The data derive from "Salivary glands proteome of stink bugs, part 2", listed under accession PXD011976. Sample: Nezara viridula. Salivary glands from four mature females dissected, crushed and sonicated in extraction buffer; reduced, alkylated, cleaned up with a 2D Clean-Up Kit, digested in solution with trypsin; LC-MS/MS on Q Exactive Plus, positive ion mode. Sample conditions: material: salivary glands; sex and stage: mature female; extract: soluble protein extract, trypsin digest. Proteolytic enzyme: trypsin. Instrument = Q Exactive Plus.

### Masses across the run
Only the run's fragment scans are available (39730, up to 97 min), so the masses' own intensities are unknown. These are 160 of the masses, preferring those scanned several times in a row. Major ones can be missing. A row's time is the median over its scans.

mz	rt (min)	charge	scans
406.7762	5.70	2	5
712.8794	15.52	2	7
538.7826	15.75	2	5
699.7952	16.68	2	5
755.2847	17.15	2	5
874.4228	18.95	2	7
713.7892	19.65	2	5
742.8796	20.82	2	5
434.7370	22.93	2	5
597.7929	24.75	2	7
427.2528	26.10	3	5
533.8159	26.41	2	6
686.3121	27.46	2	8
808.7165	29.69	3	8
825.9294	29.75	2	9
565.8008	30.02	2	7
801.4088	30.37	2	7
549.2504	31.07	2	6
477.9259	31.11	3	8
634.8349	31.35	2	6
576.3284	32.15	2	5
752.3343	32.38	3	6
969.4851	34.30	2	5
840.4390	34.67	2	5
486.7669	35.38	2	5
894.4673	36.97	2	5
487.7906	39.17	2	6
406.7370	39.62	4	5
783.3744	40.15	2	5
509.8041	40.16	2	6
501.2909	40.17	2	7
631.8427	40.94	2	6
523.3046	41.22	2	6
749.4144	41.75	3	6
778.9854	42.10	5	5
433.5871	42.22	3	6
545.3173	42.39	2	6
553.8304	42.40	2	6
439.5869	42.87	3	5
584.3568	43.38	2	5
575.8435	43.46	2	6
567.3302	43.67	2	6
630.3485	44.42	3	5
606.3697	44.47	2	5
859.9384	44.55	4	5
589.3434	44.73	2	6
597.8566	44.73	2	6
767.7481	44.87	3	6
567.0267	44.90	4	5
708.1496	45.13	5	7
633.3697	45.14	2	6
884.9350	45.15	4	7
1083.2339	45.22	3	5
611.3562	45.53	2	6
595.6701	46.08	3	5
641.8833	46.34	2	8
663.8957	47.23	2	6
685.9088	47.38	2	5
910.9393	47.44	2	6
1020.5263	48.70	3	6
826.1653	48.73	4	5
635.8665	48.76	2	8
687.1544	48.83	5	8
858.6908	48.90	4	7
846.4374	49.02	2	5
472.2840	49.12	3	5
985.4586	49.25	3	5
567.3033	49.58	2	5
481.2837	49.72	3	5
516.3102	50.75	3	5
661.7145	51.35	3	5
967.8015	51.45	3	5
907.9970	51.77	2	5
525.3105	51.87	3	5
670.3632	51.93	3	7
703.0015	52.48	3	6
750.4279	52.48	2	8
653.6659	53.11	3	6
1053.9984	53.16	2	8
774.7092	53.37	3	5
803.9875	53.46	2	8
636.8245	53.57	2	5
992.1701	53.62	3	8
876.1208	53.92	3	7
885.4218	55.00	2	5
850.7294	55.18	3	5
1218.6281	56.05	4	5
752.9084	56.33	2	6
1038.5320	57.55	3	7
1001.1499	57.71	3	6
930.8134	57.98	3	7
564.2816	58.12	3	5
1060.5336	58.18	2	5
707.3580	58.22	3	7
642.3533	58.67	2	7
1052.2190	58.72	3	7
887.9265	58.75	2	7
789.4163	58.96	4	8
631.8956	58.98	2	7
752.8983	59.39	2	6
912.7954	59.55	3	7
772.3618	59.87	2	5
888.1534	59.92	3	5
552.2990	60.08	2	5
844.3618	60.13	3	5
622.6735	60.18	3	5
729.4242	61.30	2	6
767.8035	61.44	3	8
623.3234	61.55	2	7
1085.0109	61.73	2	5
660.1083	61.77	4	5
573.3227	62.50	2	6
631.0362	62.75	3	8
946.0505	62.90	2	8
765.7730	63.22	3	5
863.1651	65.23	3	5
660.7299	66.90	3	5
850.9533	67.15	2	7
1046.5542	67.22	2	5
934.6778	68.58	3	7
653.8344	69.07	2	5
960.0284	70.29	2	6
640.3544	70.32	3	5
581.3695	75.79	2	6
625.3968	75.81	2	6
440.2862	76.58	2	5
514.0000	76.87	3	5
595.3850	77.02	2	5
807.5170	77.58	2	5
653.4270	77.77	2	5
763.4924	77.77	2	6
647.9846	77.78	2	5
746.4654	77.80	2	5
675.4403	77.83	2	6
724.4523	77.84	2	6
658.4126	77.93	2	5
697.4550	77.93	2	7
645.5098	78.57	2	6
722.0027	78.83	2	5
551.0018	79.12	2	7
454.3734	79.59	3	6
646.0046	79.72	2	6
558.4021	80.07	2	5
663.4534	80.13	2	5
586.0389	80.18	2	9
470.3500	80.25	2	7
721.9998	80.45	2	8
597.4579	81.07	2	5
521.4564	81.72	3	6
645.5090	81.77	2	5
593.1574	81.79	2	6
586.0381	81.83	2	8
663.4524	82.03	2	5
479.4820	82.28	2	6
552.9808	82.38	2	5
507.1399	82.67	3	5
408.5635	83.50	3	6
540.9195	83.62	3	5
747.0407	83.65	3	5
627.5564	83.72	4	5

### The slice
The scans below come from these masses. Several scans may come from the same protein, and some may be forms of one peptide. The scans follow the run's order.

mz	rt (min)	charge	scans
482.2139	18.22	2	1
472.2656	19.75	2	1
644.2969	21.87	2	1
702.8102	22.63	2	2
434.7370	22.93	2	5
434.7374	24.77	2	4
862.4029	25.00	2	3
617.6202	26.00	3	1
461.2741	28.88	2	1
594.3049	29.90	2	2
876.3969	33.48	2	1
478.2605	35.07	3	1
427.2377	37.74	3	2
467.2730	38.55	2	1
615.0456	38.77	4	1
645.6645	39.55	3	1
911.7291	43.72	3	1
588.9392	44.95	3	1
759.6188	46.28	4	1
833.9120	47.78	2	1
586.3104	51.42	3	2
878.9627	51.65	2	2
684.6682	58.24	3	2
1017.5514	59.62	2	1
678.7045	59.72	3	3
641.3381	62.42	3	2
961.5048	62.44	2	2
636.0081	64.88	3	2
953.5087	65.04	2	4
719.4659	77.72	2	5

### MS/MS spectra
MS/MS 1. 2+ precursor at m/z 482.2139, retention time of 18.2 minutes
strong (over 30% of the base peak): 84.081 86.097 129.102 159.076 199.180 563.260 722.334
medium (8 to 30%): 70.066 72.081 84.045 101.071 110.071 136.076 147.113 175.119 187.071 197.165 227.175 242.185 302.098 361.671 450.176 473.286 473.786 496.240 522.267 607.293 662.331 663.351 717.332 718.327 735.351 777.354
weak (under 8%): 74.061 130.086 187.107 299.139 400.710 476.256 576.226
Candidate peptides:
  DADVLC(+57.02)DR [confident, 99%]
Protein: J domain-containing protein (NEZAVI_LOCUS12005, A0A9P0HIW6)
Assigned peaks:
- 72.081: imm V
- 86.097: imm L/I
- 159.076: a2
- 175.119: y1
- 187.071: b2
- 302.098: b3
- 450.176: y3
- 496.240: b5-H2O
- 563.260: y4
- 662.331: y5
- 777.354: y6

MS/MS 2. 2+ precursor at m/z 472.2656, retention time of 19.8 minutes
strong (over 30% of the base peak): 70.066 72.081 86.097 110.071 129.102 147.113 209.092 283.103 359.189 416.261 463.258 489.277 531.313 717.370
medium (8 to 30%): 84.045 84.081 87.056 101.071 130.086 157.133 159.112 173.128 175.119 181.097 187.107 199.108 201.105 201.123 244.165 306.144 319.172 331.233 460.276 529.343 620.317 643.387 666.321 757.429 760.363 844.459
Candidate peptides:
  QGNLAEAIK [probable, 85%]
Protein: J domain-containing protein (NEZAVI_LOCUS12005, A0A9P0HIW6)
Assigned peaks:
- 84.045: imm E-H2O
- 84.081: imm K-NH3
- 86.097: imm L/I
- 87.056: imm N
- 101.071: a1
- 129.102: y1-H2O
- 130.086: y1-NH3
- 147.113: y1
- 283.103: b3-NH3
- 331.233: y3
- 460.276: y4
- 463.258: p-H2O^2
- 531.313: y5
- 666.321: b7-H2O
Further peaks fit a co-eluting peptide: EPPMGLGSR, charge 2, m/z 472.24; its peaks: y1 175.119, y3 319.172, y5 489.277, y6 620.317, y7 717.370

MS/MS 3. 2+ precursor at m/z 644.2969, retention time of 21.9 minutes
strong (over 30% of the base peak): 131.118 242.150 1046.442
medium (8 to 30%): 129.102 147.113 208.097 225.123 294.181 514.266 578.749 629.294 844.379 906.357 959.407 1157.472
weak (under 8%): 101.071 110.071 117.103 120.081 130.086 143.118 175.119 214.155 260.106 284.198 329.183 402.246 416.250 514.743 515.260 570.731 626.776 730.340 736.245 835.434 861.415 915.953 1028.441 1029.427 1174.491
Candidate peptides:
  LQSDNTDGYFK [confident, 99%]
Protein: J domain-containing protein (NEZAVI_LOCUS12005, A0A9P0HIW6)
Assigned peaks:
- 101.071: imm Q
- 120.081: imm F
- 129.102: y1-H2O
- 130.086: y1-NH3
- 147.113: y1
- 214.155: a2
- 225.123: b2-NH3
- 242.150: b2
- 294.181: y2
- 329.183: b3
- 514.266: y4
- 578.749: y10-H2O^2
- 629.294: y5
- 730.340: y6
- 844.379: y7
- 959.407: y8
- 1046.442: y9
- 1157.472: y10-NH3
- 1174.491: y10

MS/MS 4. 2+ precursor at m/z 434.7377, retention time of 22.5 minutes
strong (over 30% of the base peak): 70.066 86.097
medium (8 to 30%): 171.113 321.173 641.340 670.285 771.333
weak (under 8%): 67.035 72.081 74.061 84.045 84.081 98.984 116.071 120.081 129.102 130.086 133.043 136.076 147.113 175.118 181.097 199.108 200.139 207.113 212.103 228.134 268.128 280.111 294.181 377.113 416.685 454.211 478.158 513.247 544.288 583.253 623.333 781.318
Candidate peptides:
  GGLPPNWK [probable, 90%]
Protein: Small ribosomal subunit protein uS15 (NEZAVI_LOCUS305, A0A9P0E2S5)
Assigned peaks:
- 70.066: imm P
- 84.081: imm K-NH3
- 86.097: imm L/I
- 129.102: y1-H2O
- 130.086: y1-NH3
- 147.113: y1
- 171.113: GL internal
- 200.139: a3
- 212.103: PN internal
- 228.134: b3
- 321.173: y5^2
- 544.288: y4
- 641.340: y5

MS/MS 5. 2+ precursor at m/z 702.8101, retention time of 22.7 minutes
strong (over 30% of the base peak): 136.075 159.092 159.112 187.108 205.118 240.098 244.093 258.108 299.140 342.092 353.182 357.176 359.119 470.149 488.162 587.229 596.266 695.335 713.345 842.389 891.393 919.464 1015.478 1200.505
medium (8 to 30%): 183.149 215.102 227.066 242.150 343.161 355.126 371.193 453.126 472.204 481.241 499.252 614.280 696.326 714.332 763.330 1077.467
Candidate peptides:
  EQLQDVEDQDVS [confident, 99%]
Protein: 14-3-3 domain-containing protein (NEZAVI_LOCUS4460, A0A9P0ECD7)
Assigned peaks:
- 187.108: y2-H2O
- 205.118: y2
- 215.102: DV internal
- 240.098: b2-H2O
- 242.150: QL internal
- 244.093: QD internal
- 258.108: b2
- 343.161: QDV internal
- 353.182: b3-H2O
- 357.176: LQD internal
- 359.119: DQD internal
- 371.193: b3
- 472.204: QDVE internal
- 481.241: b4-H2O
- 488.162: EDQD internal
- 499.252: b4
- 596.266: b5-H2O
- 614.280: b5
- 695.335: b6-H2O
- 696.326: b6-NH3
- 713.345: b6
- 842.389: b7
- 1200.505: b10

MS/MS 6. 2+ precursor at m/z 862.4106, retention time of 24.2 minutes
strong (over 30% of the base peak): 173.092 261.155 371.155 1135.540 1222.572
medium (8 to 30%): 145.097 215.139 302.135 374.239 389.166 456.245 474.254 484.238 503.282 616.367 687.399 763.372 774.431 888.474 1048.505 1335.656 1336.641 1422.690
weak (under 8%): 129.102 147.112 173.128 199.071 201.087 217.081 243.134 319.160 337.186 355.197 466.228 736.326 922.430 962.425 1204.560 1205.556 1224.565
Candidate peptides:
  TAESISSC(+57.02)NSALEINK [confident, 99%]
Protein: J domain-containing protein (NEZAVI_LOCUS12005, A0A9P0HIW6)
Assigned peaks:
- 129.102: y1-H2O
- 145.097: a2
- 147.112: y1
- 173.092: b2
- 199.071: ES-H2O internal
- 201.087: AE internal
- 215.139: LE-CO internal
- 217.081: ES internal
- 243.134: LE internal
- 261.155: y2
- 302.135: b3
- 371.155: b4-H2O
- 374.239: y3
- 389.166: b4
- 484.238: b5-H2O
- 503.282: y4
- 616.367: y5
- 687.399: y6
- 774.431: y7
- 888.474: y8
- 1048.505: y9
- 1135.540: y10
- 1204.560: y11-H2O
- 1205.556: y11-NH3
- 1222.572: y11
- 1335.656: y12
- 1422.690: y13

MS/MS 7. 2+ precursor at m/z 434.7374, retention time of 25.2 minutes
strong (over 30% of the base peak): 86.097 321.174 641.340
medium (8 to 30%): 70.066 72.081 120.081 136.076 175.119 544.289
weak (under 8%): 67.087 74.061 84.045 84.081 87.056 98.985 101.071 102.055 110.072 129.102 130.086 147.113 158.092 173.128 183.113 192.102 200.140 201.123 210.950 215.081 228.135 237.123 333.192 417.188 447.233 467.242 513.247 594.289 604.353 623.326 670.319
Same precursor as scan 4, but 3 min later. Shared peaks include scan 4's b3, y1, y4, y5 and y5^2.
Candidate peptides:
  GGLPPNWK [confident, 99%]
Protein: Small ribosomal subunit protein uS15 (NEZAVI_LOCUS305, A0A9P0E2S5)
Assigned peaks:
- 70.066: imm P
- 84.081: imm K-NH3
- 86.097: imm L/I
- 87.056: a2
- 129.102: y1-H2O
- 130.086: y1-NH3
- 147.113: y1
- 200.140: a3
- 228.135: b3
- 321.174: y5^2
- 333.192: y2
- 447.233: y3
- 544.289: y4
- 641.340: y5

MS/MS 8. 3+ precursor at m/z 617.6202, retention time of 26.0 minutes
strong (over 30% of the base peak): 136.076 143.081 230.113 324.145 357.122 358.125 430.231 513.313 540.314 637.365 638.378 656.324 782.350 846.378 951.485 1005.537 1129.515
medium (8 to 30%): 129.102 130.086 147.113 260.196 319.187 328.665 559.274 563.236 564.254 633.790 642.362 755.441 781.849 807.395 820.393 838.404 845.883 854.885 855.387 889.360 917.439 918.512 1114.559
Candidate peptides:
  AAQQWHPDNFPEGPEK [confident, 99%]
Protein: J domain-containing protein (NEZAVI_LOCUS12005, A0A9P0HIW6)
Assigned peaks:
- 129.102: y1-H2O
- 130.086: y1-NH3
- 143.081: b2
- 147.113: y1
- 328.665: y6^2
- 430.231: y4
- 559.274: y5
- 633.790: y11^2
- 656.324: y6
- 781.849: y13-H2O^2
- 782.350: y13-NH3^2
- 845.883: y14-H2O^2
- 846.378: y14-NH3^2
- 854.885: y14^2
- 855.387: y14^2+i
- 917.439: y8
- 1129.515: y10
Further peaks fit a co-eluting peptide: EATGAHATVIYVPPPGAAK, charge 3, m/z 617.33; its peaks: y6 540.314, y7 637.365, b9 838.404, b10 951.485, b11 1114.559

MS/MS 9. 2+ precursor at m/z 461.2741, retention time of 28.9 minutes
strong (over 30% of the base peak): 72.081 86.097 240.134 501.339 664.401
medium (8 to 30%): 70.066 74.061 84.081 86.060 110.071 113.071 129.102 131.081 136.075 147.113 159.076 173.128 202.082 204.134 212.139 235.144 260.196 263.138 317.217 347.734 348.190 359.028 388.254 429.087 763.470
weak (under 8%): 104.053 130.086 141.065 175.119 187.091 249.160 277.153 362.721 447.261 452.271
Candidate peptides:
  GTVYLALGK [confident, 99%]
Protein: J domain-containing protein (NEZAVI_LOCUS12005, A0A9P0HIW6)
Assigned peaks:
- 72.081: imm V
- 74.061: imm T
- 84.081: imm K-NH3
- 86.097: imm L/I
- 129.102: y1-H2O
- 130.086: y1-NH3
- 131.081: a2
- 136.075: imm Y
- 141.065: b2-H2O
- 147.113: y1
- 159.076: b2
- 204.134: y2
- 235.144: VY-CO internal
- 240.134: b3-H2O
- 249.160: YL-CO internal
- 263.138: VY internal
- 277.153: YL internal
- 317.217: y3
- 348.190: YLA internal
- 388.254: y4
- 447.261: VYLA internal
- 452.271: p-H2O^2
- 501.339: y5
- 664.401: y6
- 763.470: y7

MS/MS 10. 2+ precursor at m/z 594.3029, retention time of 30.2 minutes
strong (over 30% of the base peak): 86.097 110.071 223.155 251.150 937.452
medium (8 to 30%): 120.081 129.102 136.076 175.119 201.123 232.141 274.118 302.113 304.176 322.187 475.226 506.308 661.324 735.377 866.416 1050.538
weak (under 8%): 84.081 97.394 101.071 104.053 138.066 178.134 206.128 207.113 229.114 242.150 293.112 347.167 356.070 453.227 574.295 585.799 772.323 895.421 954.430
Candidate peptides:
  HLAMGGDFLAR [confident, 99%]
Protein: J domain-containing protein (NEZAVI_LOCUS12005, A0A9P0HIW6)
Assigned peaks:
- 86.097: imm L/I
- 104.053: imm M
- 110.071: imm H
- 120.081: imm F
- 175.119: y1
- 223.155: a2
- 251.150: b2
- 304.176: b3-H2O
- 322.187: b3
- 453.227: b4
- 506.308: y4
- 661.324: y6-NH3
- 735.377: y7
- 866.416: y8
- 937.452: y9
- 1050.538: y10

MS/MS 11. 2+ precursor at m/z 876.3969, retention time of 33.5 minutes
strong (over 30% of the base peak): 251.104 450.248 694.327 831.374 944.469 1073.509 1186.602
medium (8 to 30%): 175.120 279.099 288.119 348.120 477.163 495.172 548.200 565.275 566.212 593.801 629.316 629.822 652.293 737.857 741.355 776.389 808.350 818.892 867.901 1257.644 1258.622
Candidate peptides:
  DYSEALEIHEDFQR [confident, 99%]
Protein: J domain-containing protein (NEZAVI_LOCUS12005, A0A9P0HIW6)
Assigned peaks:
- 175.120: y1
- 251.104: a2
- 279.099: b2
- 288.119: SEA internal
- 348.120: b3-H2O
- 450.248: y3
- 477.163: b4-H2O
- 495.172: b4
- 548.200: b5-H2O
- 565.275: y4
- 566.212: b5
- 593.801: y9^2
- 629.316: y10^2
- 629.822: y10^2+i
- 694.327: y5
- 808.350: b7
- 818.892: y13^2
- 831.374: y6
- 867.901: p-NH3^2
- 944.469: y7
- 1073.509: y8
- 1186.602: y9
- 1257.644: y10

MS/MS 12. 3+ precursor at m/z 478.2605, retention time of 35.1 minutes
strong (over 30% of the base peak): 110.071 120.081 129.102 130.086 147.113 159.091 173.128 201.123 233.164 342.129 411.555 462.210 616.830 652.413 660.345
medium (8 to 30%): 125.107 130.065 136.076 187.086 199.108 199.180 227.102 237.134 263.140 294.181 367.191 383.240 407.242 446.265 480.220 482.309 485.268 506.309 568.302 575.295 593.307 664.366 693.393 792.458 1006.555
Candidate peptides:
  LSPEDVKEQIFK [confident, 99%]
Protein: Small ribosomal subunit protein uS15 (NEZAVI_LOCUS305, A0A9P0E2S5)
Assigned peaks:
- 120.081: imm F
- 129.102: y1-H2O
- 130.086: y1-NH3
- 147.113: y1
- 173.128: a2
- 199.108: PE-CO internal
- 201.123: b2
- 227.102: PE internal
- 294.181: y2
- 342.129: PED internal
- 411.555: y10^3
- 446.265: y7^2
- 485.268: VKEQ internal
- 568.302: y9^2
- 616.830: y10^2
- 660.345: y11^2
- 664.366: y5
- 792.458: y6
- 1006.555: y8
Further peaks fit a co-eluting peptide: EVHNIWGLVHVK, charge 3, m/z 477.60; its peaks: y3 383.240, b4 480.220, y4 482.309, b5 593.307, y6 652.413

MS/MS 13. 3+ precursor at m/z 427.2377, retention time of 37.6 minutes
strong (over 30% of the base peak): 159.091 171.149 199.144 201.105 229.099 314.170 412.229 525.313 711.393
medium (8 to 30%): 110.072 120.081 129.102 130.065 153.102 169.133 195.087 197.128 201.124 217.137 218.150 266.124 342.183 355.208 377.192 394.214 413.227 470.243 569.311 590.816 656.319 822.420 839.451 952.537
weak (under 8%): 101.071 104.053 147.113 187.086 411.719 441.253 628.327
Candidate peptides:
  VPMIQWLGHAK [confident, 99%]
Protein: J domain-containing protein (NEZAVI_LOCUS12005, A0A9P0HIW6)
Assigned peaks:
- 101.071: imm Q
- 104.053: imm M
- 110.072: imm H
- 129.102: y1-H2O
- 147.113: y1
- 159.091: imm W
- 169.133: a2
- 195.087: GH internal
- 197.128: b2
- 201.105: PM-CO internal
- 201.124: y2-NH3
- 218.150: y2
- 229.099: PM internal
- 266.124: GHA internal
- 342.183: PMI internal
- 355.208: y3
- 394.214: y10^3
- 411.719: y7-NH3^2
- 412.229: y4
- 441.253: b4
- 470.243: PMIQ internal
- 525.313: y5
- 569.311: b5
- 590.816: y10^2
- 656.319: PMIQW internal
- 711.393: y6
- 822.420: y7-NH3
- 839.451: y7
- 952.537: y8

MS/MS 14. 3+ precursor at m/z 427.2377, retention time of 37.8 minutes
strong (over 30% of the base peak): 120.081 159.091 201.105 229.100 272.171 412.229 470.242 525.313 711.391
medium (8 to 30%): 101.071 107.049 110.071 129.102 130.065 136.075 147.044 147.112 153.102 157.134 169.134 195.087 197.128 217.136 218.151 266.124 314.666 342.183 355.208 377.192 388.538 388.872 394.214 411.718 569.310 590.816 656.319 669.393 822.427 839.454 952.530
The same precursor as scan 13 and at about the same time. Shared peaks include scan 13's y3, y4, y5, y6, y7, y8, y10^2 and y10^3.
Candidate peptides:
  VPMIQWLGHAK [confident, 99%]
Protein: J domain-containing protein (NEZAVI_LOCUS12005, A0A9P0HIW6)
Assigned peaks:
- 101.071: imm Q
- 110.071: imm H
- 129.102: y1-H2O
- 147.112: y1
- 159.091: imm W
- 169.134: a2
- 195.087: GH internal
- 197.128: b2
- 201.105: PM-CO internal
- 218.151: y2
- 229.100: PM internal
- 266.124: GHA internal
- 342.183: PMI internal
- 355.208: y3
- 394.214: y10^3
- 411.718: y7-NH3^2
- 412.229: y4
- 470.242: PMIQ internal
- 525.313: y5
- 569.310: b5
- 590.816: y10^2
- 656.319: PMIQW internal
- 711.391: y6
- 822.427: y7-NH3
- 839.454: y7
- 952.530: y8

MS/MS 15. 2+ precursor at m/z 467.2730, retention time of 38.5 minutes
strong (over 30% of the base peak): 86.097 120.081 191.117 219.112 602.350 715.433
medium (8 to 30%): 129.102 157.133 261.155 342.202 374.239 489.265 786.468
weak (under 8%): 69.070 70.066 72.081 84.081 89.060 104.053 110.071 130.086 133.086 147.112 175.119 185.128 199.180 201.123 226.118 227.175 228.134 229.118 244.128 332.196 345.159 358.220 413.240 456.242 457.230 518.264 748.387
Candidate peptides:
  FAILDLNK [confident, 99%]
Protein: J domain-containing protein (NEZAVI_LOCUS12005, A0A9P0HIW6)
Assigned peaks:
- 84.081: imm K-NH3
- 86.097: imm L/I
- 120.081: imm F
- 129.102: y1-H2O
- 130.086: y1-NH3
- 147.112: y1
- 157.133: AI-CO internal
- 185.128: AI internal
- 191.117: a2
- 199.180: IL-CO internal
- 201.123: LD-CO internal
- 219.112: b2
- 227.175: IL internal
- 228.134: LN internal
- 229.118: LD internal
- 244.128: y2-NH3
- 261.155: y2
- 332.196: b3
- 342.202: ILD internal
- 358.220: y6^2
- 374.239: y3
- 413.240: AILD internal
- 456.242: LDLN internal
- 489.265: y4
- 602.350: y5
- 715.433: y6
- 786.468: y7

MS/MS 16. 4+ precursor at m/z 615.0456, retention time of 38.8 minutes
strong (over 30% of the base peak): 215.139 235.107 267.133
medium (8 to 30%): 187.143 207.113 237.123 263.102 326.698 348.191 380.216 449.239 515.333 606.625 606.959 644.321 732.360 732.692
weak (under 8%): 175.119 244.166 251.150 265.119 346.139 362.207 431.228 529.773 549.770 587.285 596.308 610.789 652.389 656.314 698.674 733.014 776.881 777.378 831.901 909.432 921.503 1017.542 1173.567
Candidate peptides:
  DFTYLHQIEHN(+0.98)GDAYHNLIR [confident, 98%]
Protein: J domain-containing protein (NEZAVI_LOCUS12005, A0A9P0HIW6)
Assigned peaks:
- 175.119: y1
- 235.107: a2
- 237.123: TY-CO internal
- 251.150: LH internal
- 263.102: b2
- 265.119: TY internal
- 326.698: y5^2
- 346.139: b3-H2O
- 515.333: y4
- 529.773: y9^2
- 587.285: y10^2
- 606.625: y15^3
- 606.959: y15^3+i
- 610.789: p-NH3^4
- 644.321: y16^3
- 652.389: y5
- 698.674: y17^3
- 732.360: y18^3
- 732.692: y18^3+i
- 776.881: y13^2
- 831.901: y14-H2O^2
- 909.432: y15^2
- 1173.567: y10

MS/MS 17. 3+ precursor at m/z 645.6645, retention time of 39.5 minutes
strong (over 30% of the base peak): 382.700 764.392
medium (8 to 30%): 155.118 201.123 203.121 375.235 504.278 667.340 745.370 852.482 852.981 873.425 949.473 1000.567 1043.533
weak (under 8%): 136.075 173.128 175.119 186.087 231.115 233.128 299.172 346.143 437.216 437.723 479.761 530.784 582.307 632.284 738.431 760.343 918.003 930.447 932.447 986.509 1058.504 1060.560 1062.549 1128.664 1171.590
Candidate peptides:
  LSMLHYQLGQPYESLR [confident, 99%]
Protein: J domain-containing protein (NEZAVI_LOCUS12005, A0A9P0HIW6)
Assigned peaks:
- 136.075: imm Y
- 173.128: a2
- 175.119: y1
- 186.087: GQ internal
- 201.123: b2
- 299.172: QLG internal
- 375.235: y3
- 382.700: y6^2
- 437.216: b7^2
- 437.723: y7-H2O^2
- 504.278: y4
- 582.307: b5
- 667.340: y5
- 745.370: b6
- 764.392: y6
- 873.425: b7
- 932.447: y8-NH3
- 949.473: y8
- 986.509: b8
- 1043.533: b9
- 1062.549: y9
- 1171.590: b10

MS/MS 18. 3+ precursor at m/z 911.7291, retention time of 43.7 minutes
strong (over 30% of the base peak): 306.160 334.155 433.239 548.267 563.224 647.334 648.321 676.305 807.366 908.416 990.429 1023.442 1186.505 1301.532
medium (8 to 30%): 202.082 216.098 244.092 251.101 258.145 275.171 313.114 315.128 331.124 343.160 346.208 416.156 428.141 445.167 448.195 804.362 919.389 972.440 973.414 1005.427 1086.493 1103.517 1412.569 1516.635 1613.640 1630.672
Candidate peptides:
  FWNDIQDAINSQDYDTC(+57.02)VDSAQK [confident, 99%]
Protein: J domain-containing protein (NEZAVI_LOCUS12005, A0A9P0HIW6)
Assigned peaks:
- 202.082: NS internal
- 216.098: SQ internal
- 244.092: QD internal
- 258.145: y2-NH3
- 275.171: y2
- 306.160: a2
- 313.114: SQD-H2O internal
- 315.128: QDA internal
- 331.124: SQD internal
- 334.155: b2
- 343.160: NDI internal
- 346.208: y3
- 416.156: WND internal
- 433.239: y4
- 445.167: NSQD internal
- 448.195: b3
- 548.267: y5
- 563.224: b4
- 647.334: y6
- 676.305: b5
- 804.362: b6
- 807.366: y7
- 908.416: y8
- 919.389: b7
- 973.414: b8-NH3
- 990.429: b8
- 1005.427: y9-H2O
- 1023.442: y9
- 1086.493: b9-NH3
- 1103.517: b9
- 1186.505: y10
- 1301.532: y11
- 1412.569: y12-NH3
- 1516.635: y13
- 1613.640: y14-NH3
- 1630.672: y14

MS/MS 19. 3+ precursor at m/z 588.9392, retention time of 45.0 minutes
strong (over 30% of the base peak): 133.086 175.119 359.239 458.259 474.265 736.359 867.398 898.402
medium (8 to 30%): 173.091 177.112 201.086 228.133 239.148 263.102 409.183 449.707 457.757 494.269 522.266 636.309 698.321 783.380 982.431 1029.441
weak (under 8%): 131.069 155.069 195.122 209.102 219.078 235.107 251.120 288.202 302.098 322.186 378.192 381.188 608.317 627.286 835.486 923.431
Candidate peptides:
  AEAHINFDMFDDAIR [confident, 99%]
Protein: J domain-containing protein (NEZAVI_LOCUS12005, A0A9P0HIW6)
Assigned peaks:
- 173.091: a2
- 175.119: y1
- 201.086: b2
- 209.102: AH internal
- 228.133: IN internal
- 235.107: FD-CO internal
- 263.102: FD internal
- 288.202: y2
- 302.098: DDA internal
- 322.186: AHI internal
- 359.239: y3
- 381.188: a4
- 409.183: b4
- 449.707: b8^2
- 474.265: y4
- 494.269: a5
- 522.266: b5
- 608.317: a6
- 636.309: b6
- 736.359: y6
- 783.380: b7
- 867.398: y7
- 898.402: b8
- 982.431: y8
- 1029.441: b9

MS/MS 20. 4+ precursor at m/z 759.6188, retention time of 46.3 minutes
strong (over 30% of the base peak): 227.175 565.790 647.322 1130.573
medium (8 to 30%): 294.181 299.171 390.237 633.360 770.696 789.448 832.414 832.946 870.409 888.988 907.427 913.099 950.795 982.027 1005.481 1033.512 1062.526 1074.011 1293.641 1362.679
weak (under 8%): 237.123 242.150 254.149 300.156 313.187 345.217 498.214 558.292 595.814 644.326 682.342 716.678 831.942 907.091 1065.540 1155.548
Candidate peptides:
  GQLQDALYHYNAAVEGDKNNYLTYFK [probable, 90%]
Protein: J domain-containing protein (NEZAVI_LOCUS12005, A0A9P0HIW6)
Assigned peaks:
- 242.150: AAV internal
- 294.181: y2
- 299.171: b3
- 300.156: DAL internal
- 558.292: y4
- 595.814: y9^2
- 644.326: y10-H2O^2
- 770.696: y19^3
- 870.409: y22^3
- 913.099: y23^3
- 950.795: y24^3
- 1005.481: y17^2
- 1062.526: y8
- 1074.011: y18^2
- 1155.548: y19^2
- 1362.679: y11
Further peaks fit a co-eluting peptide: ILYPDEGVPEFLK, charge 2, m/z 760.41; its peaks: b2 227.175, b3 390.237, y5 633.360, y7 789.448, y10 1130.573, y11 1293.641

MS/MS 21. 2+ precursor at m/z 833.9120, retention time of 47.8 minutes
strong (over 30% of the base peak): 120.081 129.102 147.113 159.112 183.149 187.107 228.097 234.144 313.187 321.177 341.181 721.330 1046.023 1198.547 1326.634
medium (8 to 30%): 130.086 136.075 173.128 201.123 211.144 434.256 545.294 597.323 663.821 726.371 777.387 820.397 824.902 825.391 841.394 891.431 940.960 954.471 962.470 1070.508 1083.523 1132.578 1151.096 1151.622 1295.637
Candidate peptides:
  (+42.01)-ANLKDELDEYLSSK [confident, 99%]
Protein: Vesicle transport protein (NEZAVI_LOCUS14035, A0A9P0MXF8)
Assigned peaks:
- 129.102: y1-H2O
- 130.086: y1-NH3
- 136.075: imm Y
- 147.113: y1
- 228.097: b2
- 234.144: y2
- 313.187: a3
- 321.177: y3
- 341.181: b3
- 434.256: y4
- 597.323: y5
- 663.821: y11^2
- 726.371: y6
- 777.387: y13^2
- 824.902: p-H2O^2
- 825.391: p-NH3^2
- 841.394: y7
- 954.471: y8
- 1070.508: b9
- 1083.523: y9
- 1198.547: y10
- 1326.634: y11
Further peaks fit a co-eluting peptide: SIPLPIGGDDKLYGLAAVTSTC(+57.02)PR, charge 3, m/z 834.44; its peaks: b2 201.123, y6 721.330, y7 820.397, y8 891.431, y9 962.470, y11 1132.578, y12 1295.637

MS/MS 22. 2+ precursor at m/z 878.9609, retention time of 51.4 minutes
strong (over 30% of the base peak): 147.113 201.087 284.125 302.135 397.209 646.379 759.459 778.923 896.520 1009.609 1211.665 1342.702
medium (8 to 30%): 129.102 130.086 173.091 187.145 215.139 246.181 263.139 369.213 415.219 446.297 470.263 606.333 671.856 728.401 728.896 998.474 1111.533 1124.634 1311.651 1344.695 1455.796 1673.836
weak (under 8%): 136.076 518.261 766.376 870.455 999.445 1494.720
Candidate peptides:
  AETLMSDIHLAESLVK [confident, 99%]
Protein: J domain-containing protein (NEZAVI_LOCUS12005, A0A9P0HIW6)
Assigned peaks:
- 129.102: y1-H2O
- 130.086: y1-NH3
- 147.113: y1
- 173.091: a2
- 187.145: TL-CO internal
- 201.087: b2
- 215.139: TL internal
- 246.181: y2
- 284.125: b3-H2O
- 302.135: b3
- 397.209: b4-H2O
- 415.219: b4
- 446.297: y4
- 606.333: y11^2
- 646.379: y6
- 671.856: y12^2
- 728.401: y13^2
- 728.896: y13^2+i
- 759.459: y7
- 778.923: y14^2
- 870.455: p-NH3^2
- 896.520: y8
- 998.474: b9
- 1009.609: y9
- 1111.533: b10
- 1124.634: y10
- 1211.665: y11
- 1342.702: y12
- 1455.796: y13

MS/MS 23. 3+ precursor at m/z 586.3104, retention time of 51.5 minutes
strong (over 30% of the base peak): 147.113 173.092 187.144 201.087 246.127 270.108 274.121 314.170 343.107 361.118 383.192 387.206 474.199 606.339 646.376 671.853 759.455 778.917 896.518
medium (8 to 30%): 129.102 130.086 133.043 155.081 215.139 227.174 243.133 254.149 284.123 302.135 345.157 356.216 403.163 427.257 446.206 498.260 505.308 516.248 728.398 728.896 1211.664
The same neutral mass as scan 22, at another charge and at about the same time. Shared peaks include scan 22's y6, y7, y8, y11, y11^2, y12^2, y13^2 and y14^2.
Candidate peptides:
  AETLMSDIHLAESLVK [confident, 99%]
Protein: J domain-containing protein (NEZAVI_LOCUS12005, A0A9P0HIW6)
Assigned peaks:
- 129.102: y1-H2O
- 130.086: y1-NH3
- 147.113: y1
- 173.092: a2
- 201.087: b2
- 215.139: y4-NH3^2
- 284.123: b3-H2O
- 302.135: b3
- 314.170: LAE internal
- 505.308: y9^2
- 606.339: y11^2
- 646.376: y6
- 671.853: y12^2
- 728.398: y13^2
- 728.896: y13^2+i
- 759.455: y7
- 778.917: y14^2
- 896.518: y8
- 1211.664: y11

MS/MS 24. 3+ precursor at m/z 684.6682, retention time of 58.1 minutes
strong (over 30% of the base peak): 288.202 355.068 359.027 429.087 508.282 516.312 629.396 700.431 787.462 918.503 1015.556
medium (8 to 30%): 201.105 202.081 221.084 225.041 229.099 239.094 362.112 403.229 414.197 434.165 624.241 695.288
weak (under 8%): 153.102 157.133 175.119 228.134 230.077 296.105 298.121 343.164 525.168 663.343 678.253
Candidate peptides:
  SNC(+57.02)YVALNDPMSAILDLR [confident, 99%]
Protein: J domain-containing protein (NEZAVI_LOCUS12005, A0A9P0HIW6)
Assigned peaks:
- 175.119: y1
- 201.105: PM-CO internal
- 202.081: b2
- 228.134: LN internal
- 229.099: PM internal
- 230.077: ND internal
- 288.202: y2
- 362.112: b3
- 403.229: y3
- 414.197: ALND internal
- 508.282: y9^2
- 516.312: y4
- 624.241: b5
- 629.396: y5
- 678.253: b6-NH3
- 700.431: y6
- 787.462: y7
- 918.503: y8
- 1015.556: y9

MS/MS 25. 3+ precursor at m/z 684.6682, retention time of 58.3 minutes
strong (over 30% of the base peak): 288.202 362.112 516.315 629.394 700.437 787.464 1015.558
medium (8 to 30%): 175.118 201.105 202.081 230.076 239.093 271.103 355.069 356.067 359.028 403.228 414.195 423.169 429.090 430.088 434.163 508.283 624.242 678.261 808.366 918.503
The same precursor as scan 24 and at about the same time. Shared peaks include scan 24's y3, y4, y5, y6, y7, y8, y9 and y9^2.
Candidate peptides:
  SNC(+57.02)YVALNDPMSAILDLR [confident, 99%]
Protein: J domain-containing protein (NEZAVI_LOCUS12005, A0A9P0HIW6)
Assigned peaks:
- 175.118: y1
- 202.081: b2
- 230.076: ND internal
- 288.202: y2
- 362.112: b3
- 403.228: y3
- 414.195: ALND internal
- 423.169: C(+57.02)YV internal
- 508.283: y9^2
- 516.315: y4
- 624.242: b5
- 629.394: y5
- 700.437: y6
- 787.464: y7
- 808.366: b7
- 918.503: y8
- 1015.558: y9

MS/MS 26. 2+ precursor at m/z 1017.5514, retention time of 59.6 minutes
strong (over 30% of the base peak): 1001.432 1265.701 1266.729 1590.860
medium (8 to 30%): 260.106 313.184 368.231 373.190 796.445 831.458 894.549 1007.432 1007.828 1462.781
Candidate peptides:
  AMGLAPDLPEDLYFLIKK [possible, 60%]
Protein: Small ribosomal subunit protein uS15 (NEZAVI_LOCUS305, A0A9P0E2S5), if the peptide is right
Assigned peaks:
- 260.106: b3
- 373.190: b4
- 831.458: y14^2
- 1265.701: y10
- 1590.860: y13

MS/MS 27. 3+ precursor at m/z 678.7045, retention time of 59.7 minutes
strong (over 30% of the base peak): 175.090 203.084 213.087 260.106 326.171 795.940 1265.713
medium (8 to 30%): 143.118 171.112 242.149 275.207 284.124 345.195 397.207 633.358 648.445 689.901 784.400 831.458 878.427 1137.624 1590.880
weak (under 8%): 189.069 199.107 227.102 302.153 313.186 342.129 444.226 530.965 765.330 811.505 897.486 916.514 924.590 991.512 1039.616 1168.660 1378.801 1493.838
Candidate peptides:
  AMGLAPDLPEDLYFLIKK [confident, 99%]
Protein: Small ribosomal subunit protein uS15 (NEZAVI_LOCUS305, A0A9P0E2S5)
Assigned peaks:
- 143.118: GL-CO internal
- 171.112: GL internal
- 175.090: a2
- 189.069: MG internal
- 199.107: PE-CO internal
- 203.084: b2
- 213.087: PD internal
- 227.102: PE internal
- 242.149: GLA internal
- 260.106: b3
- 275.207: y2
- 284.124: APD internal
- 302.153: MGL internal
- 326.171: PDL internal
- 342.129: PED internal
- 397.207: LAPD internal
- 444.226: b5
- 633.358: y10^2
- 648.445: y5
- 689.901: y11^2
- 795.940: y13^2
- 811.505: y6
- 831.458: y14^2
- 916.514: y16^2
- 924.590: y7
- 1039.616: y8
- 1168.660: y9
- 1265.713: y10
- 1378.801: y11
- 1590.880: y13

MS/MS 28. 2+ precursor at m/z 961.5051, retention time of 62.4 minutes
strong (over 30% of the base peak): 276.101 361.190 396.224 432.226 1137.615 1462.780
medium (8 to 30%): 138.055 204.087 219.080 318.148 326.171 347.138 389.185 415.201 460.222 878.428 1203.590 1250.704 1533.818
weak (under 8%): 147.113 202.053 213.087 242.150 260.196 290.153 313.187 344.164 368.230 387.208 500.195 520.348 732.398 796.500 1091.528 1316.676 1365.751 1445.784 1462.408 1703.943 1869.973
Candidate peptides:
  AM(+15.99)GLAPDLPEDLYFLIK [confident, 99%]
Protein: Small ribosomal subunit protein uS15 (NEZAVI_LOCUS305, A0A9P0E2S5)
Assigned peaks:
- 147.113: y1
- 213.087: PD internal
- 219.080: b2
- 242.150: GLA internal
- 260.196: y2
- 276.101: b3
- 318.148: M(+15.99)GL internal
- 326.171: PDL internal
- 361.190: a4
- 389.185: b4
- 396.224: b5-CH4SO
- 432.226: a5
- 460.222: b5
- 520.348: y4
- 796.500: y6
- 1137.615: y9
- 1250.704: y10
- 1462.780: y12
- 1533.818: y13

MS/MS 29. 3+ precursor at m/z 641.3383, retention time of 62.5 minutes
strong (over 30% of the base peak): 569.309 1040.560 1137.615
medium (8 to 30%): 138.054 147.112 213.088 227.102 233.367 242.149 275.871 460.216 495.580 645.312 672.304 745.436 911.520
Same neutral mass as scan 28, in a different charge state and at about the same time. Recurring here: that scan's b5, y1 and y9.
Candidate peptides:
  AM(+15.99)GLAPDLPEDLYFLIK [probable, 90%]
Protein: Small ribosomal subunit protein uS15 (NEZAVI_LOCUS305, A0A9P0E2S5)
Assigned peaks:
- 147.112: y1
- 213.088: PD internal
- 227.102: PE internal
- 242.149: GLA internal
- 460.216: b5
- 569.309: y9^2
- 672.304: b7
- 911.520: y7
- 1040.560: y8
- 1137.615: y9

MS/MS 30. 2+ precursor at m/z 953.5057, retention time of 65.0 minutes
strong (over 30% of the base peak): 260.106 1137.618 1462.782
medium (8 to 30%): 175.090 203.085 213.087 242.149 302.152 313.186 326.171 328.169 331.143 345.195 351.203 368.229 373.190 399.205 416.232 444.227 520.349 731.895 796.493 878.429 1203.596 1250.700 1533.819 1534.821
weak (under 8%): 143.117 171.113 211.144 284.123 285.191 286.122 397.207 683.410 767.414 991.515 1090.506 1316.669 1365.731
Compared with scan 28, the neutral mass is about 16.00 Da lighter. Recurring here: scan 28's y4, y6, y9, y10, y12 and y13. Shifted by that mass: that scan's b2 to 203.085, b3 to 260.106, b4 to 373.190, b5 to 444.227.
Candidate peptides:
  AMGLAPDLPEDLYFLIK [confident, 99%]
Protein: Small ribosomal subunit protein uS15 (NEZAVI_LOCUS305, A0A9P0E2S5)
Assigned peaks:
- 143.117: GL-CO internal
- 171.113: GL internal
- 175.090: a2
- 203.085: b2
- 211.144: LP internal
- 213.087: PD internal
- 242.149: GLA internal
- 260.106: b3
- 284.123: APD internal
- 302.152: MGL internal
- 326.171: PDL internal
- 345.195: a4
- 373.190: b4
- 397.207: LAPD internal
- 416.232: a5
- 444.227: b5
- 520.349: y4
- 683.410: y5
- 731.895: y12^2
- 767.414: y13^2
- 796.493: y6
- 1137.618: y9
- 1250.700: y10
- 1365.731: y11
- 1462.782: y12
- 1533.819: y13
- 1534.821: y13+i

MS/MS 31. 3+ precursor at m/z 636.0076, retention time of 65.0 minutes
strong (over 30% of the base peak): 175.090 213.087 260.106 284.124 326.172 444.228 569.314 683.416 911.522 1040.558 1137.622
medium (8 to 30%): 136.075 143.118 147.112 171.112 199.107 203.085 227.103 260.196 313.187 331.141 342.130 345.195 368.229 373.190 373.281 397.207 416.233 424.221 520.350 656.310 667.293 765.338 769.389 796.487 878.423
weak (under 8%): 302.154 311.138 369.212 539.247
The same neutral mass as scan 30, at another charge and at about the same time. Shared peaks include scan 30's b2, b3, b4, b5, y4, y5, y6 and y9.
Candidate peptides:
  AMGLAPDLPEDLYFLIK [confident, 99%]
Protein: Small ribosomal subunit protein uS15 (NEZAVI_LOCUS305, A0A9P0E2S5)
Assigned peaks:
- 136.075: imm Y
- 143.118: GL-CO internal
- 147.112: y1
- 171.112: GL internal
- 175.090: a2
- 199.107: PE-CO internal
- 203.085: b2
- 213.087: PD internal
- 227.103: PE internal
- 260.106: b3
- 260.196: y2
- 284.124: APD internal
- 302.154: MGL internal
- 311.138: YF internal
- 326.172: PDL internal
- 342.130: PED internal
- 345.195: a4
- 373.190: b4
- 373.281: y3
- 397.207: LAPD internal
- 416.233: a5
- 424.221: LYF internal
- 444.228: b5
- 520.350: y4
- 539.247: DLYF internal
- 569.314: y9^2
- 656.310: b7
- 667.293: PDLPED internal
- 683.416: y5
- 769.389: b8
- 796.487: y6
- 911.522: y7
- 1040.558: y8
- 1137.622: y9

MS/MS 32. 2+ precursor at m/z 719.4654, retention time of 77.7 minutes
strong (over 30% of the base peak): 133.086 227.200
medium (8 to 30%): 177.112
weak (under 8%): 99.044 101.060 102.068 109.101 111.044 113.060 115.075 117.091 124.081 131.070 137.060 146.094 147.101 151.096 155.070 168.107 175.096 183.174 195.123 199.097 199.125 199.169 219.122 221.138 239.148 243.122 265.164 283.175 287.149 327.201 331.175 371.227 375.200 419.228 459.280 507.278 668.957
Candidate peptides: no peptide assigned

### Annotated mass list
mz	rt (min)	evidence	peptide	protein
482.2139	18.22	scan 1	DADVLC(+57.02)DR	J domain-containing protein (A0A9P0HIW6)
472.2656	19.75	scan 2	QGNLAEAIK	J domain-containing protein (A0A9P0HIW6)
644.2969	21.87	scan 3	LQSDNTDGYFK	J domain-containing protein (A0A9P0HIW6)
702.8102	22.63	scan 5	EQLQDVEDQDVS	14-3-3 domain-containing protein (A0A9P0ECD7)
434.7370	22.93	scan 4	GGLPPNWK	Small ribosomal subunit protein uS15 (A0A9P0E2S5)
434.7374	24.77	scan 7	GGLPPNWK	Small ribosomal subunit protein uS15 (A0A9P0E2S5)
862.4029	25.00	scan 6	TAESISSC(+57.02)NSALEINK	J domain-containing protein (A0A9P0HIW6)
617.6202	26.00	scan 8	AAQQWHPDNFPEGPEK	J domain-containing protein (A0A9P0HIW6)
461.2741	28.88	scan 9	GTVYLALGK	J domain-containing protein (A0A9P0HIW6)
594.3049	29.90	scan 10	HLAMGGDFLAR	J domain-containing protein (A0A9P0HIW6)
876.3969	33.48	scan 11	DYSEALEIHEDFQR	J domain-containing protein (A0A9P0HIW6)
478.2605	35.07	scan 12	LSPEDVKEQIFK	Small ribosomal subunit protein uS15 (A0A9P0E2S5)
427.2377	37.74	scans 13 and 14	VPMIQWLGHAK	J domain-containing protein (A0A9P0HIW6)
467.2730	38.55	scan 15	FAILDLNK	J domain-containing protein (A0A9P0HIW6)
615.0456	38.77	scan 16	DFTYLHQIEHN(+0.98)GDAYHNLIR	J domain-containing protein (A0A9P0HIW6)
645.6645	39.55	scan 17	LSMLHYQLGQPYESLR	J domain-containing protein (A0A9P0HIW6)
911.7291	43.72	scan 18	FWNDIQDAINSQDYDTC(+57.02)VDSAQK	J domain-containing protein (A0A9P0HIW6)
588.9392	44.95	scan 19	AEAHINFDMFDDAIR	J domain-containing protein (A0A9P0HIW6)
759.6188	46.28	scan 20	GQLQDALYHYNAAVEGDKNNYLTYFK	J domain-containing protein (A0A9P0HIW6)
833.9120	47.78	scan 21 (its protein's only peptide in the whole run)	(+42.01)-ANLKDELDEYLSSK	Vesicle transport protein (A0A9P0MXF8) (rests on one peptide)
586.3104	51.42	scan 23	AETLMSDIHLAESLVK	J domain-containing protein (A0A9P0HIW6)
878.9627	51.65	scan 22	AETLMSDIHLAESLVK	J domain-containing protein (A0A9P0HIW6)
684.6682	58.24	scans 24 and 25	SNC(+57.02)YVALNDPMSAILDLR	J domain-containing protein (A0A9P0HIW6)
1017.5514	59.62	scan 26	AMGLAPDLPEDLYFLIKK (uncertain)	Small ribosomal subunit protein uS15 (A0A9P0E2S5), if the peptide is right
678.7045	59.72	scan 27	AMGLAPDLPEDLYFLIKK	Small ribosomal subunit protein uS15 (A0A9P0E2S5)
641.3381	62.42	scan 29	AM(+15.99)GLAPDLPEDLYFLIK	Small ribosomal subunit protein uS15 (A0A9P0E2S5)
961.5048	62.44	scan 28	AM(+15.99)GLAPDLPEDLYFLIK	Small ribosomal subunit protein uS15 (A0A9P0E2S5)
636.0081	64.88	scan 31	AMGLAPDLPEDLYFLIK	Small ribosomal subunit protein uS15 (A0A9P0E2S5)
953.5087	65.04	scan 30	AMGLAPDLPEDLYFLIK	Small ribosomal subunit protein uS15 (A0A9P0E2S5)
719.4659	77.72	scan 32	probably an ethoxylated polymer, one of a series 44.026 Da apart in neutral mass	-

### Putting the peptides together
- Scans 1, 2, 3, 6, 8, 9, 10, 11, 13, 14, 15, 16, 17, 18, 19, 20, 22, 23, 24 and 25: 17 peptides of J domain-containing protein (NEZAVI_LOCUS12005, A0A9P0HIW6). These scans cover residues 39-75, 77-85, 88-95, 117-161, 190-207, 212-238, 266-288, 296-306, 317-369 and 411-426 of its 492 residues.
- Scans 4, 7, 12, 27, 28, 29, 30 and 31: 4 peptides of Small ribosomal subunit protein uS15 (NEZAVI_LOCUS305, A0A9P0E2S5). These scans cover residues 28-39, 77-94 and 133-140 of its 151 residues. Scan 26 may belong here too.